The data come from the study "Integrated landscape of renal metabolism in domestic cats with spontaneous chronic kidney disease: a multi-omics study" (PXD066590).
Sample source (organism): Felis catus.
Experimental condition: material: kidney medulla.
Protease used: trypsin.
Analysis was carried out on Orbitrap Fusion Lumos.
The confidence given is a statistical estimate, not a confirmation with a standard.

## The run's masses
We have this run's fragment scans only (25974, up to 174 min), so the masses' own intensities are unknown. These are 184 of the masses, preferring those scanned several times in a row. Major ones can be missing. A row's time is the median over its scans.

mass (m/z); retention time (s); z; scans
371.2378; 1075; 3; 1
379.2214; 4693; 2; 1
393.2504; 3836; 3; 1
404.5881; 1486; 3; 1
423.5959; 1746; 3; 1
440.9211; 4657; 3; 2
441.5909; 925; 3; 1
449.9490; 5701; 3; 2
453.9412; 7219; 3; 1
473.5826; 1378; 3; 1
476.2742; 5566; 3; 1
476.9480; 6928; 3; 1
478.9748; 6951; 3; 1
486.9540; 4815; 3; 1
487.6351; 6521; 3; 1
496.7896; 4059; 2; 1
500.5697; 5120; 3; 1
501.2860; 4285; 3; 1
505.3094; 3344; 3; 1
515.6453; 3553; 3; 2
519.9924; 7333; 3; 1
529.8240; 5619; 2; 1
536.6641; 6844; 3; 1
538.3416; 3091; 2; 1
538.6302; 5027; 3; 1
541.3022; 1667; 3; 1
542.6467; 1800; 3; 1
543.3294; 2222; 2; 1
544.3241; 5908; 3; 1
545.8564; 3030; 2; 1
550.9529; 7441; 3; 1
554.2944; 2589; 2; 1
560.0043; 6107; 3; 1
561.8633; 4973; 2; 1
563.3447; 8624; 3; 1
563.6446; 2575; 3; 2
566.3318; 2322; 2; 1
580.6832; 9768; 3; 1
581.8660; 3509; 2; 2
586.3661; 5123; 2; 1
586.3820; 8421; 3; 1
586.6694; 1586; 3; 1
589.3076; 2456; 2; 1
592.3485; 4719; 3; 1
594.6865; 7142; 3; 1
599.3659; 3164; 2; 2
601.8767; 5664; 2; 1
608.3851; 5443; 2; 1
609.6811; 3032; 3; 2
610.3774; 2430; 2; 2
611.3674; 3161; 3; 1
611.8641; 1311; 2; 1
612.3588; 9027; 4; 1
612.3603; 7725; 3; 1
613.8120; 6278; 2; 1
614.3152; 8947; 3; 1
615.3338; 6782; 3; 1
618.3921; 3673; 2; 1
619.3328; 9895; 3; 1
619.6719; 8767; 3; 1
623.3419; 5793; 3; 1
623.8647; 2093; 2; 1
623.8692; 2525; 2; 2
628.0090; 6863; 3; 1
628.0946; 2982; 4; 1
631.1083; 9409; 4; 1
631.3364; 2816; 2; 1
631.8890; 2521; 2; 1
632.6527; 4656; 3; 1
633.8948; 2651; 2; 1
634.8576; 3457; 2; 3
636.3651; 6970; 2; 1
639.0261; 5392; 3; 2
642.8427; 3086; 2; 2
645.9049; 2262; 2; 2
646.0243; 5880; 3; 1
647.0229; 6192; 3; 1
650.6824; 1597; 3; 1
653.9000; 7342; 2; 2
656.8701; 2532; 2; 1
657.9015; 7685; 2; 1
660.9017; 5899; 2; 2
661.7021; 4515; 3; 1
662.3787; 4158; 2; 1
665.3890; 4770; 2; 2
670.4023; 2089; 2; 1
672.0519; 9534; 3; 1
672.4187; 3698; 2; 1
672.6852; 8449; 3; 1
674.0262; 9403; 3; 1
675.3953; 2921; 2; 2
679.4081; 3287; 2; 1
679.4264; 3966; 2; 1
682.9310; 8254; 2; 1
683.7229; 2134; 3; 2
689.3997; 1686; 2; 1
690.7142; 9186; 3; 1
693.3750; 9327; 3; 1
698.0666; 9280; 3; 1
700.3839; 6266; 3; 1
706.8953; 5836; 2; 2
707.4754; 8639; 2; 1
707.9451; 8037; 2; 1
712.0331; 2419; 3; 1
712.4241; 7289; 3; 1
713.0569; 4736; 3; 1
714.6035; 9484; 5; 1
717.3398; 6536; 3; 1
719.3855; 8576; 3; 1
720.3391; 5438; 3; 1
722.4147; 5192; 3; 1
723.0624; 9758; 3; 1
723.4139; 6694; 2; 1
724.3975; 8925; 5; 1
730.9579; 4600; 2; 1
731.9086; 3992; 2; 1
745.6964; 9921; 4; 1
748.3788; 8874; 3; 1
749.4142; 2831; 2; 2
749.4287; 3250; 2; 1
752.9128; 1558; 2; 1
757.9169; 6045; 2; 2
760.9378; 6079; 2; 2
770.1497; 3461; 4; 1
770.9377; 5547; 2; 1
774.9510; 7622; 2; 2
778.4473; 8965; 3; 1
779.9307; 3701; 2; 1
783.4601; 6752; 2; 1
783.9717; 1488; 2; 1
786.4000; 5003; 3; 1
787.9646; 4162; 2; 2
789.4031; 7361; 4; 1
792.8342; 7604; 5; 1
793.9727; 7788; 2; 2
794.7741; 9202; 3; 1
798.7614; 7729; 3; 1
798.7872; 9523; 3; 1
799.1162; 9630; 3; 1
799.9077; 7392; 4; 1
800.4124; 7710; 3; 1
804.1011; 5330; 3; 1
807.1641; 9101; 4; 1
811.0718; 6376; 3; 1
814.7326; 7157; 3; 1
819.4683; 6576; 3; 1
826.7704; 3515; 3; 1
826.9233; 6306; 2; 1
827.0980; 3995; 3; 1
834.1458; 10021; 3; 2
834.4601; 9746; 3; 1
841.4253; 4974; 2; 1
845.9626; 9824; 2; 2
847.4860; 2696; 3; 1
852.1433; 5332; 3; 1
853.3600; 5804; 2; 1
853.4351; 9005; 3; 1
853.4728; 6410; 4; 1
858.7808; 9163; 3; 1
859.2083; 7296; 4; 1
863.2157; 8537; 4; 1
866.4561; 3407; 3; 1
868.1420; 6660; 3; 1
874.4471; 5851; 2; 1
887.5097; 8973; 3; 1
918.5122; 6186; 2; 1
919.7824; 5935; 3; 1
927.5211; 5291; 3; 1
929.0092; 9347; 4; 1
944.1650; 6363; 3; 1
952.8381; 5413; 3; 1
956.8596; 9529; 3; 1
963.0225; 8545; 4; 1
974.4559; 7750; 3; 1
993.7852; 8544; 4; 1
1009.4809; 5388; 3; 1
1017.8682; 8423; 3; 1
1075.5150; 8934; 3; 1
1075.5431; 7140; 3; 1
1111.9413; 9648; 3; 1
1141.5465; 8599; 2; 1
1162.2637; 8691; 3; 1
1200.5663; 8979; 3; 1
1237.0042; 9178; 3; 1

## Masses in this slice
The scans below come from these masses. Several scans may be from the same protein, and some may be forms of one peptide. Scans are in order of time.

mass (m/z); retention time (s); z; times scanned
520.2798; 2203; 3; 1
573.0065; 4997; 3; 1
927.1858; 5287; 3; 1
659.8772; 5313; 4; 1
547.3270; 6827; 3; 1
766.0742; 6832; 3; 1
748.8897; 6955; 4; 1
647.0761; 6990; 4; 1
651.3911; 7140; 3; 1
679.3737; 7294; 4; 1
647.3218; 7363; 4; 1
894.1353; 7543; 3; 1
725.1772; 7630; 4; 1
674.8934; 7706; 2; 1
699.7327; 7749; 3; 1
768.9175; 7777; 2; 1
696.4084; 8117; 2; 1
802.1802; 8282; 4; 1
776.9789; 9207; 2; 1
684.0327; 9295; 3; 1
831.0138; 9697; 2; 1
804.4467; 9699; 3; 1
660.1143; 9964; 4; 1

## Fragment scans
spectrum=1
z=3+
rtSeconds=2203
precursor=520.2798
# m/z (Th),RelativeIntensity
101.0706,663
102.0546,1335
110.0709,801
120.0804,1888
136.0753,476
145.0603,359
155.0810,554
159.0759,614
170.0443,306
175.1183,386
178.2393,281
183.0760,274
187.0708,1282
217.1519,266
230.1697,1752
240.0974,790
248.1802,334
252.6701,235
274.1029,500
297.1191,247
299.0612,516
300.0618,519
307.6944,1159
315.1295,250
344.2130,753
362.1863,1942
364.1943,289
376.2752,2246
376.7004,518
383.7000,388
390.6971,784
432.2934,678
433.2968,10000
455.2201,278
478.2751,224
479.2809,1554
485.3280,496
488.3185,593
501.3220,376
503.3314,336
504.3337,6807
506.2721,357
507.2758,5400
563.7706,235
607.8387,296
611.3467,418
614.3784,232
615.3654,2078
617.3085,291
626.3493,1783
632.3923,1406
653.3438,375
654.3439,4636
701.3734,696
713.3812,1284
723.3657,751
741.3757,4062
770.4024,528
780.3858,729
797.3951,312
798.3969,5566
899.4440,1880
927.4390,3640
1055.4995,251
What each peak is:
y2: 433.2968
y3: 504.3337
b6: 798.3969
b3: 507.2758
b4: 654.3439
b5: 741.3757
b7: 927.4390
y1: 376.2752
y4-NH3: 615.3654
immonium F: 120.0804
a7: 899.4440
a4: 626.3493
whole tag: 230.1697
a3: 479.2809
y4: 632.3923
immonium E: 102.0546
a5: 713.3812
int. GE: 187.0708
b2: 344.2130
b5-H2O: 723.3657
b6-H2O: 780.3858
immonium Q: 101.0706
int. GE-CO: 159.0759
a6: 770.4024
int. SGE: 274.1029
immonium Y: 136.0753
int. SG: 145.0603
y2 2+: 217.1519
b8: 1055.4995
int. GEQ: 315.1295
int. GEQ-H2O: 297.1191
y3 2+: 252.6701
y4-H2O: 614.3784
First choice: (+229.16)-GGYFSGEQAGK(+229.16) [confident, 99%]

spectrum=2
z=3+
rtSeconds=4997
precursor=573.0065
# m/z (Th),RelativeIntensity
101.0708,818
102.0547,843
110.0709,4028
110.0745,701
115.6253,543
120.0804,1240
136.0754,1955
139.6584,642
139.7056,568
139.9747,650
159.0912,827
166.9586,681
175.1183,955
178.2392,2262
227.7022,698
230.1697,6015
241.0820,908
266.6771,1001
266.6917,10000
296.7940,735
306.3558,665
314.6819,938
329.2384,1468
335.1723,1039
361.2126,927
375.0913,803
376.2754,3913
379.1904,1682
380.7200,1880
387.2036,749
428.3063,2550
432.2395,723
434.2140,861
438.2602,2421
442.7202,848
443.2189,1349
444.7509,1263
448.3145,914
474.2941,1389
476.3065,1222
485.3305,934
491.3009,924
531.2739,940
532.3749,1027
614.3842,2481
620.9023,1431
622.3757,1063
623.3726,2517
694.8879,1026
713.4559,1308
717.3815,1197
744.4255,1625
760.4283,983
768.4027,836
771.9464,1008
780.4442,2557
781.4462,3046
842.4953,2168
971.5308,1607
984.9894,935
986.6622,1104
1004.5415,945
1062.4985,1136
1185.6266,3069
What each peak is:
y2 2+: 266.6917
whole tag: 230.1697
b8: 1185.6266
b2: 428.3063
b3: 614.3842
y5 2+: 438.2602
b5: 842.4953
b6: 971.5308
b1: 329.2384
b4: 713.4559
y2: 532.3749
y9 2+: 694.8879
b9 2+: 771.9464
y1: 175.1183
immonium E: 102.0547
immonium W: 159.0912
First choice: (+229.16)-VVWVEEVDK(+229.16)R [confident, 99%]

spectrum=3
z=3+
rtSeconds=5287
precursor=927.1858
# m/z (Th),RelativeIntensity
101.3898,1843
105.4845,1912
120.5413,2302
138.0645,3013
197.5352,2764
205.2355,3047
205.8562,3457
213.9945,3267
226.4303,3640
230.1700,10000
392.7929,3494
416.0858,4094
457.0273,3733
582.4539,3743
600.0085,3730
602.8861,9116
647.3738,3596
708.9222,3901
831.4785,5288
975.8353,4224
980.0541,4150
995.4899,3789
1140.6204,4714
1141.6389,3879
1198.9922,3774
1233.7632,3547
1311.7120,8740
What each peak is:
whole tag: 230.1700
y7 2+: 602.8861
y12 2+: 831.4785
y18 2+: 1140.6204
y15 2+: 980.0541
y9 2+: 708.9222
b4: 647.3738
First choice: (+229.16)-GNVFSSPTVSGTPN(+0.98)K(+229.16)ETAGLK(+229.16) [leaning, 65%]

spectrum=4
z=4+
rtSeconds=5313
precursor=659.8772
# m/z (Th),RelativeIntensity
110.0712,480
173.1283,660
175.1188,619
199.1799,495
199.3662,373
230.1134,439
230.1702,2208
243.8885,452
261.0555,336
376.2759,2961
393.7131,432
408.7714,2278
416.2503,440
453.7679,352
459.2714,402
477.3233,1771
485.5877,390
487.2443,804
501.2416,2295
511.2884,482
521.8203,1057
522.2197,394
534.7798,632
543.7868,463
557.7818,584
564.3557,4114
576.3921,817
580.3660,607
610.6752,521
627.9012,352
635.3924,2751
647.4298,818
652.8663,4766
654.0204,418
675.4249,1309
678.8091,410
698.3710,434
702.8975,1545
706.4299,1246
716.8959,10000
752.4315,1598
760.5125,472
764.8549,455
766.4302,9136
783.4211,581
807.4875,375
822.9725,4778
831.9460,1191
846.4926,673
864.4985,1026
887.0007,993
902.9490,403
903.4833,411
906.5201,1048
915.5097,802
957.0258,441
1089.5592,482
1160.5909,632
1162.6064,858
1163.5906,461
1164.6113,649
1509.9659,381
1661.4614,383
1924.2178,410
What each peak is:
b8 2+: 716.8959
b9 2+: 766.4302
b10 2+: 822.9725
b7 2+: 652.8663
y3: 564.3557
y1: 376.2759
y4: 635.3924
b3 2+: 408.7714
whole tag: 230.1702
y2: 477.3233
y5: 706.4299
b5 2+: 521.8203
y7: 864.4985
b11 2+: 887.0007
b12 2+: 915.5097
y7-H2O: 846.4926
b13-H2O 2+: 957.0258
int. GTA: 230.1134
First choice: (+229.16)-QTK(+229.16)PEFDQVLQGTAASTK(+229.16) [confident, 99%]

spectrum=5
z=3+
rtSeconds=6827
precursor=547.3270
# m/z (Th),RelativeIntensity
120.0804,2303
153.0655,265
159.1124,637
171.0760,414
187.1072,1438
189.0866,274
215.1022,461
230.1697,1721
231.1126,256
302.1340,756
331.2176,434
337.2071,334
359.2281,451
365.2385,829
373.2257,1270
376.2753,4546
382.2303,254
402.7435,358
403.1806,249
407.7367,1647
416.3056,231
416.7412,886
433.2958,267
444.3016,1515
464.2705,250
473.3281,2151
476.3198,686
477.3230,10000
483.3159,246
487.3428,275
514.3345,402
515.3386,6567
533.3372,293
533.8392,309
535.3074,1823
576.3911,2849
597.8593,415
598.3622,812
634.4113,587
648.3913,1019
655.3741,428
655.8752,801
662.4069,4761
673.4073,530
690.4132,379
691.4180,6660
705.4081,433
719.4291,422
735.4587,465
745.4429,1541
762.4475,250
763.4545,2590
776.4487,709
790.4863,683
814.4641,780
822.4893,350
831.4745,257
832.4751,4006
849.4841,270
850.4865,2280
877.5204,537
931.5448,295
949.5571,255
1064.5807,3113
What each peak is:
y2: 477.3230
y4: 691.4180
b3: 515.3386
b4: 662.4069
y1: 376.2753
b6-H2O: 832.4751
b8: 1064.5807
y3: 576.3911
b5: 763.4545
immonium F: 120.0804
b6: 850.4865
whole tag: 230.1697
b5-H2O: 745.4429
b2: 444.3016
int. SV: 187.1072
int. SVD: 302.1340
y5: 790.4863
int. SV-CO: 159.1124
a4: 634.4113
y6: 877.5204
y4-H2O: 673.4073
a5: 735.4587
int. VD: 215.1022
b1: 331.2176
int. TS-H2O: 171.0760
a6: 822.4893
y4-H2O 2+: 337.2071
b7-H2O: 931.5448
a3: 487.3428
int. TS: 189.0866
b7: 949.5571
int. TSVD: 403.1806
a2: 416.3056
First choice: (+229.16)-TLAFTSVDVTK(+229.16) [confident, 99%]

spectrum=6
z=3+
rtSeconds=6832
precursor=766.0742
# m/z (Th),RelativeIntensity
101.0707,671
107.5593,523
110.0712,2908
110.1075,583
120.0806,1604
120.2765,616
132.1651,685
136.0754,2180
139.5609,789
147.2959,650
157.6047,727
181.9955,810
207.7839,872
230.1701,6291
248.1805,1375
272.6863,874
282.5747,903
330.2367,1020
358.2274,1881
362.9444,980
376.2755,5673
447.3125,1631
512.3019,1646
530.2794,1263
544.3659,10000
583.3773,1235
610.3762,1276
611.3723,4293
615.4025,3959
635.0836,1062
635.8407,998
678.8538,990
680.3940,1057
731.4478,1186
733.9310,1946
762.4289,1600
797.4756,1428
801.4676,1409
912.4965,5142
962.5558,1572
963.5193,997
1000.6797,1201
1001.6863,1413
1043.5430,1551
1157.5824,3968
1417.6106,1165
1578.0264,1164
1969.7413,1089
What each peak is:
y3: 544.3659
whole tag: 230.1701
y1: 376.2755
b8: 912.4965
b5: 611.3723
b10: 1157.5824
y4: 615.4025
immonium Y: 136.0754
b2: 358.2274
b4: 512.3019
y2: 447.3125
y7-CH4SO: 962.5558
b9: 1043.5430
b7: 797.4756
a5: 583.3773
b6-H2O: 680.3940
a2: 330.2367
y3 2+: 272.6863
First choice: (+229.16)-GAPGVSVDMNITYM(+15.99)APAK(+229.16) [confident, 99%]

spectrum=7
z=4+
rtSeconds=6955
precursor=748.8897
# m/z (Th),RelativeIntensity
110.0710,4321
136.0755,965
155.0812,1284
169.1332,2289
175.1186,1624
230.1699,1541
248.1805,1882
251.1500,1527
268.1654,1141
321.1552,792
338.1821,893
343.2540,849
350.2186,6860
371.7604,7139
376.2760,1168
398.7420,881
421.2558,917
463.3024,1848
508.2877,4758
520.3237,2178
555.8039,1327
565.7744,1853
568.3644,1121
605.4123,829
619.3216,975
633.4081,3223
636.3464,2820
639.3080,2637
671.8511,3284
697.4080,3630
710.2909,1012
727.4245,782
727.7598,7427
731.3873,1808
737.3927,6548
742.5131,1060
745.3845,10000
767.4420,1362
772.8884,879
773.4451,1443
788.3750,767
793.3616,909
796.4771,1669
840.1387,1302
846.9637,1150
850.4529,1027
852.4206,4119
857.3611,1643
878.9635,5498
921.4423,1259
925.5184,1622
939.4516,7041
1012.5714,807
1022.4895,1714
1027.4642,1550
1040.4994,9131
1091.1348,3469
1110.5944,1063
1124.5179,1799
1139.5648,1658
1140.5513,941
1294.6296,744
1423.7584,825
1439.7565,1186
What each peak is:
b13 2+: 745.3845
y9: 1040.4994
y8: 939.4516
b3: 350.2186
y6: 737.3927
b16 2+: 878.9635
y4: 508.2877
immonium H: 110.0710
y7: 852.4206
b12 2+: 671.8511
b6: 633.4081
y5: 636.3464
b5: 520.3237
b4: 463.3024
y9-H2O: 1022.4895
y10: 1139.5648
y1: 175.1186
int. HL: 251.1500
int. GP: 155.0812
y8-H2O: 921.4423
int. GLP: 268.1654
b15 2+: 850.4529
int. PAM(+15.99)EHQ: 710.2909
y5-NH3: 619.3216
immonium Y: 136.0755
int. HLGL: 421.2558
y2: 338.1821
a6: 605.4123
y2-NH3: 321.1552
First choice: LVHLGLPAM(+15.99)EHQFPLGPVTSDTQGLYR [fairly confident, 95%]

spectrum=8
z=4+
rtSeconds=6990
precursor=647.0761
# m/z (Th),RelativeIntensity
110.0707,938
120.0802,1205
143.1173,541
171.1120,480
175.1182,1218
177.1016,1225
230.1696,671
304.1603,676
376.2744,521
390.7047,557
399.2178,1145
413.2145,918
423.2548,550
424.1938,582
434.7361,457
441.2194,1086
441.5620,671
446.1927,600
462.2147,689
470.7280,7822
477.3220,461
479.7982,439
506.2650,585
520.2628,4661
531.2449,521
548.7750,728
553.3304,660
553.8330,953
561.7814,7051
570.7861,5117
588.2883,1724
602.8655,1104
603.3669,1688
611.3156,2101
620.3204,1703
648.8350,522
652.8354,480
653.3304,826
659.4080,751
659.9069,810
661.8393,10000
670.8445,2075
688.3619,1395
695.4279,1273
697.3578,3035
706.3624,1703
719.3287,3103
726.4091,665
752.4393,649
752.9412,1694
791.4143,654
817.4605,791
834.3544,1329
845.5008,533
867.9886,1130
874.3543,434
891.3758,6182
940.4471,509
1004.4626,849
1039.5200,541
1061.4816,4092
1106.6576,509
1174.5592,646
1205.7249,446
What each peak is:
b10-H2O 2+: 661.8393
b6 2+: 470.7280
b8-H2O 2+: 561.7814
y7: 891.3758
b8 2+: 570.7861
b7 2+: 520.2628
y9: 1061.4816
y5: 719.3287
b11-H2O 2+: 697.3578
b9-H2O 2+: 611.3156
b10 2+: 670.8445
y4: 588.2883
b9 2+: 620.3204
b11 2+: 706.3624
b4: 688.3619
y6: 834.3544
y1: 175.1182
immonium F: 120.0802
y3: 441.2194
immonium H: 110.0707
b5 2+: 413.2145
y8: 1004.4626
b6-NH3 2+: 462.2147
y2: 304.1603
whole tag: 230.1696
b13 2+: 791.4143
y10: 1174.5592
y7 2+: 446.1927
y3-NH3: 424.1938
int. IG-CO: 143.1173
b7: 1039.5200
y9 2+: 531.2449
b6: 940.4471
int. IG: 171.1120
y7-NH3: 874.3543
First choice: (+229.16)-ALC(+57.02)NHDVTVTAIGIGDMFHER [confident, 99%]

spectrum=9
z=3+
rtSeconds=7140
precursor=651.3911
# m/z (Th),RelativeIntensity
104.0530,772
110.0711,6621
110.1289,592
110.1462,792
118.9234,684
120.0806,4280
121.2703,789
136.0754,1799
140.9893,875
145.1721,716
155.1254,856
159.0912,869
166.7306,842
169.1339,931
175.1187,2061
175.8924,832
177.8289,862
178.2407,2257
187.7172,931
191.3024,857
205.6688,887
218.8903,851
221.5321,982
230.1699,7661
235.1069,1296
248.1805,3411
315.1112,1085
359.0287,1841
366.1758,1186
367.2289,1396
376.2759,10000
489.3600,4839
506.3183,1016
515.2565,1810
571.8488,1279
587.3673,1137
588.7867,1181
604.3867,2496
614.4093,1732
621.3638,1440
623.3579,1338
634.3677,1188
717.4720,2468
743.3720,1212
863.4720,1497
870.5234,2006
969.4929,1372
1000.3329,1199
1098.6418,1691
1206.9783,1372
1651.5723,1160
What each peak is:
y1: 376.2759
whole tag: 230.1699
immonium H: 110.0711
y2: 489.3600
y3: 604.3867
y4: 717.4720
b8: 870.5234
b4: 614.4093
b10: 1098.6418
y10 2+: 634.3677
int. LDH: 366.1758
y3-NH3: 587.3673
First choice: (+229.16)-IIASAGAGLDHLDLK(+229.16) [confident, 99%]

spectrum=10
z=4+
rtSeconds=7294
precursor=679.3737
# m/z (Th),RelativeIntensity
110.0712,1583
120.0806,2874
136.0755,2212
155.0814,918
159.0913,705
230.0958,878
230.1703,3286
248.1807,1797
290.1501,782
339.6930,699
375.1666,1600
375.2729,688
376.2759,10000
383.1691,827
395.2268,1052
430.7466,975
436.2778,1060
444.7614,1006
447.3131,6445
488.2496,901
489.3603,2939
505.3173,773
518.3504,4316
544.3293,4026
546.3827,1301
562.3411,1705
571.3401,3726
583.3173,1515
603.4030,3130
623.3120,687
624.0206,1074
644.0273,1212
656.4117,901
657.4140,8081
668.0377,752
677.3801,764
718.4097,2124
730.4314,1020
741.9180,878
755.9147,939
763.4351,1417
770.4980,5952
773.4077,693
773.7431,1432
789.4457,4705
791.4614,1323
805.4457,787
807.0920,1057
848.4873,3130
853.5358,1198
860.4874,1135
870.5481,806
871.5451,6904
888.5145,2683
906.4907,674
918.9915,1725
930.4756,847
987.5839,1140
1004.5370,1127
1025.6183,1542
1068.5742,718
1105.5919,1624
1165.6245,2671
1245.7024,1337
What each peak is:
y1: 376.2759
b6: 789.4457
b4: 571.3401
whole tag: 230.1703
y4: 603.4030
y2: 489.3603
immonium F: 120.0806
b7: 888.5145
b5: 718.4097
b17-H2O 2+: 918.9915
y9: 1105.5919
immonium H: 110.0712
y5: 763.4351
y3: 546.3827
b8: 987.5839
y6: 860.4874
y8: 1004.5370
y6 2+: 430.7466
b13 2+: 755.9147
b14 2+: 805.4457
First choice: (+229.16)-GAVNFAVVITDGHVTGSPC(+57.02)GGIK(+229.16) [confident, 99%]

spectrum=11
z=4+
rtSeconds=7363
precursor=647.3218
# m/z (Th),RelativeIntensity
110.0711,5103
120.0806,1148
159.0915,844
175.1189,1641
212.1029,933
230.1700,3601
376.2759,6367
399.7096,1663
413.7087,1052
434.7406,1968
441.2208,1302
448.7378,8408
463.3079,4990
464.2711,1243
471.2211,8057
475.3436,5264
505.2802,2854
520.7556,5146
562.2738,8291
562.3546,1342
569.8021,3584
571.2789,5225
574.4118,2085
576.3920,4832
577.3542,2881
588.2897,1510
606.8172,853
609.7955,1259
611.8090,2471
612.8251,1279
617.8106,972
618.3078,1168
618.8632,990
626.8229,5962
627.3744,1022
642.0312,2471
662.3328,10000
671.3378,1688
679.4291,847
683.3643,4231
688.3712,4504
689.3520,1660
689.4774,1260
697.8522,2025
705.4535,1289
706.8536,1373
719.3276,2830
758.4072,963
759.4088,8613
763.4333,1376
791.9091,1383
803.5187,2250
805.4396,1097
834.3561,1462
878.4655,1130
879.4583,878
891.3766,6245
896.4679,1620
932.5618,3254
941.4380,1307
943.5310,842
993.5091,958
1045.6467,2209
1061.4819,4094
Compared with scan 8, this peptide measures about 0.98 Da heavier. Shared peaks include scan 8's y1, y3, y4, y5, y6, y7 and y9. Moved by the same mass, divided by the ion's charge: that scan's b4 to 689.3520, b5 2+ to 413.7087, b6 to 941.4380, b6 2+ to 471.2211, b7 2+ to 520.7556.
What each peak is:
b10-H2O 2+: 662.3328
b8-H2O 2+: 562.2738
b6 2+: 471.2211
y7: 891.3766
b8 2+: 571.2789
b7 2+: 520.7556
immonium H: 110.0711
y9: 1061.4819
whole tag: 230.1700
y5: 719.3276
b9-H2O 2+: 611.8090
b11-H2O 2+: 697.8522
b10 2+: 671.3378
b4: 689.3520
y1: 175.1189
y4: 588.2897
y6: 834.3561
b13 2+: 791.9091
b11 2+: 706.8536
b6: 941.4380
y3: 441.2208
immonium F: 120.0806
b5 2+: 413.7087
First choice: (+229.16)-ALC(+57.02)N(+0.98)HDVTVTAIGIGDMFHER [fairly confident, 95%]

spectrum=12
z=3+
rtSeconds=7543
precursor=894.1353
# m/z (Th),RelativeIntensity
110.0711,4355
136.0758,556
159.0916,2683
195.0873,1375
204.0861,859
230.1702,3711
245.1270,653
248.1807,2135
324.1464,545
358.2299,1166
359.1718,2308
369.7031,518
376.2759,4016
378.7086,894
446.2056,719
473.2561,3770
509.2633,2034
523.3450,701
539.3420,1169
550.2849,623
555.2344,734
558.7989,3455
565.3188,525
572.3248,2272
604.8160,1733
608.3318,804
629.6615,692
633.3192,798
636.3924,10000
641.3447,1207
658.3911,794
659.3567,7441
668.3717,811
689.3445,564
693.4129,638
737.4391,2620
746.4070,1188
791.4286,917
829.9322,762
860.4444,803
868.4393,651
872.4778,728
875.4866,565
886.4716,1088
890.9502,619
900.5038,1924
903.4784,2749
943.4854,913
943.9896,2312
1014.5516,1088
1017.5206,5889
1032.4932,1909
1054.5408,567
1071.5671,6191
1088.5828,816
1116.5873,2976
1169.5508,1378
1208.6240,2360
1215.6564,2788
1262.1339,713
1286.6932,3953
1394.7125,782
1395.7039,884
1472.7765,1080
What each peak is: no assignments
First choice: no reliable match

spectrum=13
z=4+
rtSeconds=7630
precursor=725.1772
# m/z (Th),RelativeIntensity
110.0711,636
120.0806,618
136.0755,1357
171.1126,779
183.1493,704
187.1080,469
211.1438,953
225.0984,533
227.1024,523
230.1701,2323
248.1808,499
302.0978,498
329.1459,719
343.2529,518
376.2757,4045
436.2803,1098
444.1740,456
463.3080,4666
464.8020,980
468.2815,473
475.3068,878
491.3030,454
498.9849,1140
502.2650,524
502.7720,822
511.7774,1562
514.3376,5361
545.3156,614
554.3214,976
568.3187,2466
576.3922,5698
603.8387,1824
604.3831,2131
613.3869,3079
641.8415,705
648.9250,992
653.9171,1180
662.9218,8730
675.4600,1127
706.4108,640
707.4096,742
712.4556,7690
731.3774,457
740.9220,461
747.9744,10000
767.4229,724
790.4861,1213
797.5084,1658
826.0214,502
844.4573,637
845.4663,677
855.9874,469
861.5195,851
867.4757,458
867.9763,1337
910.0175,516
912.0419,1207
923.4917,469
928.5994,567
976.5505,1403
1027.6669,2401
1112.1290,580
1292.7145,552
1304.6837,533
What each peak is:
b10 2+: 747.9744
b8 2+: 662.9218
b9 2+: 712.4556
y3: 576.3922
b5 2+: 514.3376
y2: 463.3080
y1: 376.2757
b7 2+: 613.3869
b5: 1027.6669
whole tag: 230.1701
b7-H2O 2+: 604.3831
b11 2+: 797.5084
y7: 976.5505
y5: 790.4861
b14 2+: 912.0419
b8-H2O 2+: 653.9171
y4: 675.4600
b4 2+: 464.8020
y6: 861.5195
int. VA: 171.1126
int. VGGD: 329.1459
b18 2+: 1112.1290
b4: 928.5994
y11: 1304.6837
b12 2+: 826.0214
int. DAD: 302.0978
int. PTVVA: 468.2815
First choice: (+229.16)-K(+229.16)QNVVPTVVAVGGDVDADVLSK(+229.16) [confident, 99%]

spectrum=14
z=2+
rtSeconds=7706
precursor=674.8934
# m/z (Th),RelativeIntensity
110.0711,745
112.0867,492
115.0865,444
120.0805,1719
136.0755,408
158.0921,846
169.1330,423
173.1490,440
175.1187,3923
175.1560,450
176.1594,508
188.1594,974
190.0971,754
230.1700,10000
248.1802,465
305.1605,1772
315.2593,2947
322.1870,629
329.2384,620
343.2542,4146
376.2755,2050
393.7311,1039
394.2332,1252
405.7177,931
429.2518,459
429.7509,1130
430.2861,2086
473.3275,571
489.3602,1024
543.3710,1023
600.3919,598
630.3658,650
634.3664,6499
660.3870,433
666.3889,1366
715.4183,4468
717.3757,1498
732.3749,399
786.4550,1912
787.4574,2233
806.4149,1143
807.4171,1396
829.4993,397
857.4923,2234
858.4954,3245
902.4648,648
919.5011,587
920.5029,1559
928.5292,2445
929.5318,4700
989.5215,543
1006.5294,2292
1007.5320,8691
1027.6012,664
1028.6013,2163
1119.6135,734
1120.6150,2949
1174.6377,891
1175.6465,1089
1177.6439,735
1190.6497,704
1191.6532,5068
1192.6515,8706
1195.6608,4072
What each peak is:
whole tag: 230.1700
y6: 634.3664
b5: 715.4183
b1: 343.2542
y1: 175.1187
a1: 315.2593
b8: 928.5292
y10: 1006.5294
b7: 857.4923
b2: 430.2861
b6: 786.4550
y2-NH3: 305.1605
immonium F: 120.0805
y8: 806.4149
b3: 543.3710
y1-NH3: 158.0921
b9: 1027.6012
y9-NH3: 902.4648
y2: 322.1870
b4: 600.3919
y9: 919.5011
immonium R-NH3: 112.0867
a7: 829.4993
First choice: (+229.16)-ISLGDAAAVFR [confident, 99%]

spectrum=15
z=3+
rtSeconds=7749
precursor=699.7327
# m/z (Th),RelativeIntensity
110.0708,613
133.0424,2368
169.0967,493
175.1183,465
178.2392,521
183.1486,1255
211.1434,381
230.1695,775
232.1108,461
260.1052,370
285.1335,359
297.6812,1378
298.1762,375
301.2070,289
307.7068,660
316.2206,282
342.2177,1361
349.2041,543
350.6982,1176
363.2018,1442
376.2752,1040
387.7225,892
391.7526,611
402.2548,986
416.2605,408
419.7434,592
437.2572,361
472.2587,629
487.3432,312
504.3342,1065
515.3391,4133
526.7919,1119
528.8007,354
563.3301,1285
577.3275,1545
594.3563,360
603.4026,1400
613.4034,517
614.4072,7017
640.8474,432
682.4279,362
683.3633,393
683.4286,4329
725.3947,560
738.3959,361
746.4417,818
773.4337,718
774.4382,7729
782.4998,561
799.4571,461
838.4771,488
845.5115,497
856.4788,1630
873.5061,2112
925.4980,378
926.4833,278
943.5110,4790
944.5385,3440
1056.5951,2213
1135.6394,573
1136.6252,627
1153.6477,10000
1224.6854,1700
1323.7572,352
What each peak is:
y10: 1153.6477
b5: 774.4382
b4: 614.4072
y8: 943.5110
b3: 515.3391
b7: 944.5385
immonium C(cam): 133.0424
y9: 1056.5951
b6: 873.5061
y11: 1224.6854
y7: 856.4788
y10 2+: 577.3275
y4: 563.3301
int. PL-CO: 183.1486
y5 2+: 350.6982
b2: 402.2548
a5: 746.4417
whole tag: 230.1695
y8 2+: 472.2587
y10-NH3: 1136.6252
immonium H: 110.0708
y10-H2O: 1135.6394
a6: 845.5115
int. AP: 169.0967
y1: 175.1183
int. VC(+57.02)-CO: 232.1108
y6: 799.4571
y3: 416.2605
y5-NH3: 683.3633
int. PL: 211.1434
y8-H2O: 925.4980
int. PLS: 298.1762
int. VC(+57.02): 260.1052
int. HF: 285.1335
y9 2+: 528.8007
y12: 1323.7572
a3: 487.3432
b1: 301.2070
y8-NH3: 926.4833
First choice: (+229.16)-ATLVC(+57.02)VAPLSGVHFQLR [confident, 99%]

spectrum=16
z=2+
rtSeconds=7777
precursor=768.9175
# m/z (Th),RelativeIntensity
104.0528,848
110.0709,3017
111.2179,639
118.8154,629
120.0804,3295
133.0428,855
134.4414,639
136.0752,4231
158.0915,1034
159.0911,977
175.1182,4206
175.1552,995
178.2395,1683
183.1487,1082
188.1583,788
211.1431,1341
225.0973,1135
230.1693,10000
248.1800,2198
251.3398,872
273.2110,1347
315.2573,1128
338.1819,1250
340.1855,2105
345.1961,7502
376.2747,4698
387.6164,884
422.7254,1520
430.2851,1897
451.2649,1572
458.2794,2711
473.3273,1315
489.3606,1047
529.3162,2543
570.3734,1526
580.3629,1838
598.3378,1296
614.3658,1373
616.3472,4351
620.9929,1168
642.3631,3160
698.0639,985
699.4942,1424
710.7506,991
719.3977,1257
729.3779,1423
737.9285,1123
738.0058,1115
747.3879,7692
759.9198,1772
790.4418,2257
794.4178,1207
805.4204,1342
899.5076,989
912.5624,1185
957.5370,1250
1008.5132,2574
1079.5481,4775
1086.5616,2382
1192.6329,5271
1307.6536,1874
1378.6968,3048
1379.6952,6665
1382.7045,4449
What each peak is:
whole tag: 230.1693
b5: 747.3879
b1: 345.1961
y10: 1192.6329
y9: 1079.5481
b4: 616.3472
immonium Y: 136.0752
y1: 175.1182
b2: 458.2794
y8: 1008.5132
b3: 529.3162
b8: 1086.5616
y6: 790.4418
int. PLE: 340.1855
a2: 430.2851
y3: 451.2649
b5-H2O: 729.3779
int. PL: 211.1431
b4-H2O: 598.3378
a5: 719.3977
y2: 338.1819
int. PL-CO: 183.1487
y1-NH3: 158.0915
immonium M: 104.0528
First choice: (+229.16)-DIASMPLELYR [confident, 99%]

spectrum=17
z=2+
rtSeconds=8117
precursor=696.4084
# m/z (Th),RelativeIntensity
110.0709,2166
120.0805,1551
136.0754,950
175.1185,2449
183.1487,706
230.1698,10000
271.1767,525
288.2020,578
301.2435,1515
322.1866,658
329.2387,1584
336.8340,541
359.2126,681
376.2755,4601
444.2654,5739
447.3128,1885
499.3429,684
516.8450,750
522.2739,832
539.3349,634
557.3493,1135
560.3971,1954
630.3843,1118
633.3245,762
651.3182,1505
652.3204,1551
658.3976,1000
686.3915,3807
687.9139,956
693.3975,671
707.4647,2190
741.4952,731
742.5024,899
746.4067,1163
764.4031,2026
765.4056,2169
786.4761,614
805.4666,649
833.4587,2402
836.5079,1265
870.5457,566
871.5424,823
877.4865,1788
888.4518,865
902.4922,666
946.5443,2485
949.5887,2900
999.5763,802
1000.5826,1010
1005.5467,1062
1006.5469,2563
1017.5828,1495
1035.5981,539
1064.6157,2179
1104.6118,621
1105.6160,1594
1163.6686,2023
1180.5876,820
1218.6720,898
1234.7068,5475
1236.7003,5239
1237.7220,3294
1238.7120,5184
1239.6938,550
What each peak is:
whole tag: 230.1698
b6: 946.5443
y1: 175.1185
b5: 833.4587
y9: 1105.6160
b7: 1017.5828
b7-H2O 13C: 1000.5826
b7-H2O: 999.5763
a5: 805.4666
b8: 1104.6118
y2: 288.2020
y2-NH3: 271.1767
First choice: (+229.16)-GM(+15.99)SRRLASLR [fairly confident, 90%]

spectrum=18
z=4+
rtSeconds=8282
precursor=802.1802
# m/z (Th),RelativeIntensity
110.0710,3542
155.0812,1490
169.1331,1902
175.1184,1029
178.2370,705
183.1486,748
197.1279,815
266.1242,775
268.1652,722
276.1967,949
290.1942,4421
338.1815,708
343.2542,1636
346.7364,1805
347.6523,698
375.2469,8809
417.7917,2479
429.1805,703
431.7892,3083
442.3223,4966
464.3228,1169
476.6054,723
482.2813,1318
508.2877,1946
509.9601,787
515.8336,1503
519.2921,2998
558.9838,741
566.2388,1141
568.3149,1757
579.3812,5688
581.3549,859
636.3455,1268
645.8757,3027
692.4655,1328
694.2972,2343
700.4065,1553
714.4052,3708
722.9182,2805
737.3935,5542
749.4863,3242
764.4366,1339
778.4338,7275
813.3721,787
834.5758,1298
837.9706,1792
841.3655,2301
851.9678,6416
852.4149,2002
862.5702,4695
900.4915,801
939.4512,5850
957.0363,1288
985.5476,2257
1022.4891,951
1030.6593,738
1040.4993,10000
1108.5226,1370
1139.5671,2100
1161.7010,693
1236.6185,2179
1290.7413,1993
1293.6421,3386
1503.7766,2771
Against scan 7, this peptide measures about 213.16 Da heavier. Recurring here: scan 7's y2, y4, y5, y6, y7, y8, y9 and y10. Shifted by that mass, divided by the ion's charge: scan 7's b12 2+ to 778.4338, b13 2+ to 851.9678, b15 2+ to 957.0363, b16 2+ to 985.5476.
What each peak is:
y9: 1040.4993
b5 2+: 375.2469
b12 2+: 778.4338
b13 2+: 851.9678
y8: 939.4512
b3: 579.3812
y6: 737.3935
b2: 442.3223
b6: 862.5702
b3 2+: 290.1942
b11 2+: 714.4052
immonium H: 110.0710
y12: 1293.6421
b5: 749.4863
b6 2+: 431.7892
b10 2+: 645.8757
b12 3+: 519.2921
y14: 1503.7766
int. PAMEHQ: 694.2972
b16 2+: 985.5476
y11: 1236.6185
y10: 1139.5671
y7: 852.4149
b10: 1290.7413
y4: 508.2877
int. PV-CO: 169.1331
b4 2+: 346.7364
b13 3+: 568.3149
b1: 343.2542
b8 2+: 515.8336
int. GP: 155.0812
b4: 692.4655
a6: 834.5758
b15 2+: 957.0363
y5: 636.3455
int. PAMEH: 566.2388
y1: 175.1184
y9-H2O: 1022.4891
b9 2+: 581.3549
int. PV: 197.1279
b14 2+: 900.4915
int. HQ: 266.1242
b8: 1030.6593
b11 3+: 476.6054
int. GLP: 268.1652
y2: 338.1815
int. PAME: 429.1805
b9: 1161.7010
First choice: (+229.16)-LVHLGLPAMEHQFPLGPVTSDTQGLYR [confident, 99%]

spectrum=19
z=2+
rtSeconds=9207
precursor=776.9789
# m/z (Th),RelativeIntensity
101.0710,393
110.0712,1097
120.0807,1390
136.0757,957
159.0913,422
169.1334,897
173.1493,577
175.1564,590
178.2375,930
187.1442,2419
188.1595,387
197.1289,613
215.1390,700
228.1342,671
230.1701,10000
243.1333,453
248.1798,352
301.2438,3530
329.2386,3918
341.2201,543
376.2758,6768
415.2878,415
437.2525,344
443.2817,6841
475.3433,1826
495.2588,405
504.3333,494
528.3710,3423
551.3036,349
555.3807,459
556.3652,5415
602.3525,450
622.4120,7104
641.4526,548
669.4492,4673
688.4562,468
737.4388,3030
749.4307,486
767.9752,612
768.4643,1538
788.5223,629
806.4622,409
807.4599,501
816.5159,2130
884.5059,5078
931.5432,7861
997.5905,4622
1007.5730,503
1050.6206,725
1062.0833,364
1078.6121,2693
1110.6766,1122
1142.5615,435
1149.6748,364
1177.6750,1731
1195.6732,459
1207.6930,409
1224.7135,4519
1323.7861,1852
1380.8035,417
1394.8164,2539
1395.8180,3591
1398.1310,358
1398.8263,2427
What each peak is:
whole tag: 230.1701
b6: 931.5432
y3: 622.4120
b2: 443.2817
y1: 376.2758
b3: 556.3652
y5: 884.5059
b4: 669.4492
y6: 997.5905
y8: 1224.7135
b1: 329.2386
a1: 301.2438
a3: 528.3710
y4: 737.4388
b7: 1078.6121
b5: 816.5159
y2: 475.3433
b8: 1177.6750
parent-NH3 2+: 768.4643
immonium F: 120.0807
y7: 1110.6766
a7: 1050.6206
int. NI: 228.1342
a5: 788.5223
parent-H2O 2+: 767.9752
a4: 641.4526
int. NIL: 341.2201
a2: 415.2878
y8-NH3: 1207.6930
First choice: (+229.16)-VNILFDFVK(+229.16) [confident, 99%]

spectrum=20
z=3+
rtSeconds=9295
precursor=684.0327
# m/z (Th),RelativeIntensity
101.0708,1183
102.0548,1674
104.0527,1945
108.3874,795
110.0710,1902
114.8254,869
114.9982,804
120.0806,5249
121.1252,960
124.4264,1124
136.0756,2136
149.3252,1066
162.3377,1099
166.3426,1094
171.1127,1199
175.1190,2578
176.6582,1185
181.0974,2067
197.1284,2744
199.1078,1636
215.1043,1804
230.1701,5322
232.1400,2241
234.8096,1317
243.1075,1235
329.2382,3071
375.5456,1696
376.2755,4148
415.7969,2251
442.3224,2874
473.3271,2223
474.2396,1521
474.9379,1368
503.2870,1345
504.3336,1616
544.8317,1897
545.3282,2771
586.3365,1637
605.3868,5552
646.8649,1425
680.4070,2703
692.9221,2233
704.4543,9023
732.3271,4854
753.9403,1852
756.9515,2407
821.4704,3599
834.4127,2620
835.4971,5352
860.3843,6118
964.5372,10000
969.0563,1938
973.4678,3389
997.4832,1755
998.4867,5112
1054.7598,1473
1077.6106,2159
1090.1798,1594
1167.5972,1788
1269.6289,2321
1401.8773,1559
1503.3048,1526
What each peak is:
b6: 964.5372
b4: 704.4543
y7: 860.3843
b3: 605.3868
b5: 835.4971
whole tag: 230.1701
y6: 732.3271
y8: 973.4678
b1: 329.2382
b2: 442.3224
y1: 175.1190
y2: 232.1400
immonium Y: 136.0756
y3 2+: 181.0974
immonium M: 104.0527
immonium E: 102.0548
int. QN: 243.1075
immonium Q: 101.0708
First choice: (+229.16)-VLYVMELLQNQEEGR [confident, 99%]

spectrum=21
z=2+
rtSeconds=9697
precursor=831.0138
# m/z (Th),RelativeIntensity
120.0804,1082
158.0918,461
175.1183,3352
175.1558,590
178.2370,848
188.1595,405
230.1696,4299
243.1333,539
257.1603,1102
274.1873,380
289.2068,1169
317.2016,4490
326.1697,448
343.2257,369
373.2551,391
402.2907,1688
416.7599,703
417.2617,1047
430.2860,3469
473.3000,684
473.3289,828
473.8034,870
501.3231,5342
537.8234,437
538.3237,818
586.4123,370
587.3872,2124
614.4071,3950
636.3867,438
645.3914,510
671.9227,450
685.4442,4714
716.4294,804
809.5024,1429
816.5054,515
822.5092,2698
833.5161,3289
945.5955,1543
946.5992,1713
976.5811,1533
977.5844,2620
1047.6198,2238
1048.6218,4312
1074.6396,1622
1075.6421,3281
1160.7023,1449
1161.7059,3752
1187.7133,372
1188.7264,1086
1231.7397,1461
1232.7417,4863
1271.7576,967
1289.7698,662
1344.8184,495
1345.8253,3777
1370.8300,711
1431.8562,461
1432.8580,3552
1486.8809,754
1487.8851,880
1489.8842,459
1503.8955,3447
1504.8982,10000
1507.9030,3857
What each peak is:
b3: 501.3231
b5: 685.4442
b1: 317.2016
whole tag: 230.1696
b4: 614.4071
b2: 430.2860
y1: 175.1183
y9: 1047.6198
y5: 587.3872
b7 13C: 946.5992
a2: 402.2907
b8: 1074.6396
b7: 945.5955
y8: 976.5811
y11: 1231.7397
y10: 1160.7023
a1: 289.2068
y2-NH3: 257.1603
immonium F: 120.0804
a3: 473.3289
y6: 716.4294
int. LE: 243.1333
y12: 1344.8184
y1-NH3: 158.0918
y3: 373.2551
y2: 274.1873
b9: 1187.7133
a4: 586.4123
First choice: (+229.16)-SLALAFLELTVVR [confident, 99%]

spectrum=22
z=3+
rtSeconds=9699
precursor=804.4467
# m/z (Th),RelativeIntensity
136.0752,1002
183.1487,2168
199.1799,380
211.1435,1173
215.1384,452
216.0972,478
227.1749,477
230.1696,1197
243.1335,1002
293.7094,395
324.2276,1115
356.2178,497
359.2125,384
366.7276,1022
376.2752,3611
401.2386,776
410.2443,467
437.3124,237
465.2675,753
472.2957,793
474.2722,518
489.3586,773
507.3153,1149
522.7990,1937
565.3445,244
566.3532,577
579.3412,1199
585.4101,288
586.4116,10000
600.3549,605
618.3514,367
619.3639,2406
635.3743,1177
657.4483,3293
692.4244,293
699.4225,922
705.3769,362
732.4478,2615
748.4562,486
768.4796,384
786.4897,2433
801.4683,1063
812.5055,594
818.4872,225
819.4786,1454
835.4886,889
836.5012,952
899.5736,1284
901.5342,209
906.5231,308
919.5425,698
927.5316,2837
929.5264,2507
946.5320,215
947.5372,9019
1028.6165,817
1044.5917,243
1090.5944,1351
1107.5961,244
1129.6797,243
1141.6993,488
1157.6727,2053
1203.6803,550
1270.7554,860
What each peak is:
y1: 376.2752
b6: 927.5316
b7: 1090.5944
whole tag: 230.1696
y3: 635.3743
y2: 507.3153
immonium Y: 136.0752
b4: 699.4225
y5: 835.4886
b3: 600.3549
b5: 812.5055
b8: 1203.6803
y4: 748.4562
y3-NH3: 618.3514
y6: 906.5231
y8: 1107.5961
First choice: (+229.16)-LQEVLDYLTNSASLQMK(+229.16) [confident, 98%]
Probably co-isolated: (+229.16)-EIFLSQPILLELEAPLK(+229.16), charge 3, m/z 804.49; its peaks: b2 472.2957, y2 489.3586, y3 586.4116, b3 619.3639, y4 657.4483, b4 732.4478, y5 786.4897, b5 819.4786, y6 899.5736, b6 947.5372, y7 1028.6165, b7 1044.5917, y8 1141.6993, b8 1157.6727, b9 1270.7554

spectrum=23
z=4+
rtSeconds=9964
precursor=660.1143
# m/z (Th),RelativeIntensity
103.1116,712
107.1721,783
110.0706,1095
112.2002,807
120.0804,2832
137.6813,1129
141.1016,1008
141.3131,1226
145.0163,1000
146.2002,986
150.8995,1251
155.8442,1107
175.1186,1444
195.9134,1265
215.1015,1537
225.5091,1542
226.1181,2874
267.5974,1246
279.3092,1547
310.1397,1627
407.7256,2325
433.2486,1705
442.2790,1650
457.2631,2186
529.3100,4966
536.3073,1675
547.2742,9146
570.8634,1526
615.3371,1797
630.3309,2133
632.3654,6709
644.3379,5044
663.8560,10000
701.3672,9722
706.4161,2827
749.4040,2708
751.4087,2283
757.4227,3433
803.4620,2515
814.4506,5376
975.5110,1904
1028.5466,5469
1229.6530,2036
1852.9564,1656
What each peak is:
y12 2+: 663.8560
b5: 701.3672
b8: 1028.5466
b6: 814.4506
y6: 644.3379
y5: 529.3100
y7: 757.4227
immonium F: 120.0804
b4: 630.3309
y11: 1229.6530
y4: 442.2790
int. PPD: 310.1397
int. VD: 215.1015
y1: 175.1186
First choice: (+229.16)-DDAVALVDVIAPPDFILDSPIGR [confident, 99%]

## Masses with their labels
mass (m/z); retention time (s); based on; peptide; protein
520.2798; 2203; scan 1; (+229.16)-GGYFSGEQAGK(+229.16); ACOX3
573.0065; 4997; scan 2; (+229.16)-VVWVEEVDK(+229.16)R; a variant or close relative of DDX3X
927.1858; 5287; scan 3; (+229.16)-GNVFSSPTVSGTPN(+0.98)K(+229.16)ETAGLK(+229.16) (uncertain); CALD1, if the peptide is right
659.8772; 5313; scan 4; (+229.16)-QTK(+229.16)PEFDQVLQGTAASTK(+229.16); EXOC7
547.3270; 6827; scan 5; (+229.16)-TLAFTSVDVTK(+229.16); ACOT13
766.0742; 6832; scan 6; (+229.16)-GAPGVSVDMNITYM(+15.99)APAK(+229.16); ACOT13
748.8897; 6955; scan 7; LVHLGLPAM(+15.99)EHQFPLGPVTSDTQGLYR; A1BG
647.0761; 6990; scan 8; (+229.16)-ALC(+57.02)NHDVTVTAIGIGDMFHER; COL6A2
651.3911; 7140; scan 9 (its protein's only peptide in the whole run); (+229.16)-IIASAGAGLDHLDLK(+229.16); Glyoxylate and hydroxypyruvate reductase (A0ABI7VSW4) (rests on one peptide)
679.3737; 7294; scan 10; (+229.16)-GAVNFAVVITDGHVTGSPC(+57.02)GGIK(+229.16); COL6A2
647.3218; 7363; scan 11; (+229.16)-ALC(+57.02)N(+0.98)HDVTVTAIGIGDMFHER; COL6A2
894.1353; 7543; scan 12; unknown; -
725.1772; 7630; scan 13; (+229.16)-K(+229.16)QNVVPTVVAVGGDVDADVLSK(+229.16); COL6A2
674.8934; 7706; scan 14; (+229.16)-ISLGDAAAVFR; COL6A2
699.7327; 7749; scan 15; (+229.16)-ATLVC(+57.02)VAPLSGVHFQLR; A1BG
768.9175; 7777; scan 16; (+229.16)-DIASMPLELYR; COL6A2
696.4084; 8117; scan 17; (+229.16)-GM(+15.99)SRRLASLR; NF1
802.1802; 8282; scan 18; (+229.16)-LVHLGLPAMEHQFPLGPVTSDTQGLYR; A1BG
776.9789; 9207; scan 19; (+229.16)-VNILFDFVK(+229.16); EIF5
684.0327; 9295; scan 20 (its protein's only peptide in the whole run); (+229.16)-VLYVMELLQNQEEGR; EDC4 (rests on one peptide)
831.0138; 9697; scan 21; (+229.16)-SLALAFLELTVVR; ACOX3
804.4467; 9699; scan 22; (+229.16)-LQEVLDYLTNSASLQMK(+229.16); UBA3
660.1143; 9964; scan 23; (+229.16)-DDAVALVDVIAPPDFILDSPIGR; ACOX3

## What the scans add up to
- Scans 1, 21 and 23: 3 peptides of Acyl-coenzyme A oxidase (ACOX3, A0ABI7Z2U2). These scans cover residues 557-569, 610-620 and 635-657 of its 700 residues.
- Scans 5 and 6: 2 peptides of Thioesterase domain-containing protein (ACOT13, A0ABI7ZDU6). These scans cover residues 78-95 and 112-122 of its 145 residues.
- Scans 7, 15 and 18: 2 peptides of Ig-like domain-containing protein (A1BG, A0ABI8APP3). These scans cover residues 69-95 and 232-248 of its 503 residues.
- Scans 8, 10, 11, 13, 14 and 16: 5 peptides of VWFA domain-containing protein (COL6A2, A0ABI8AFK9). These scans cover residues 156-178, 208-218, 750-770 and 957-989 of its 1010 residues.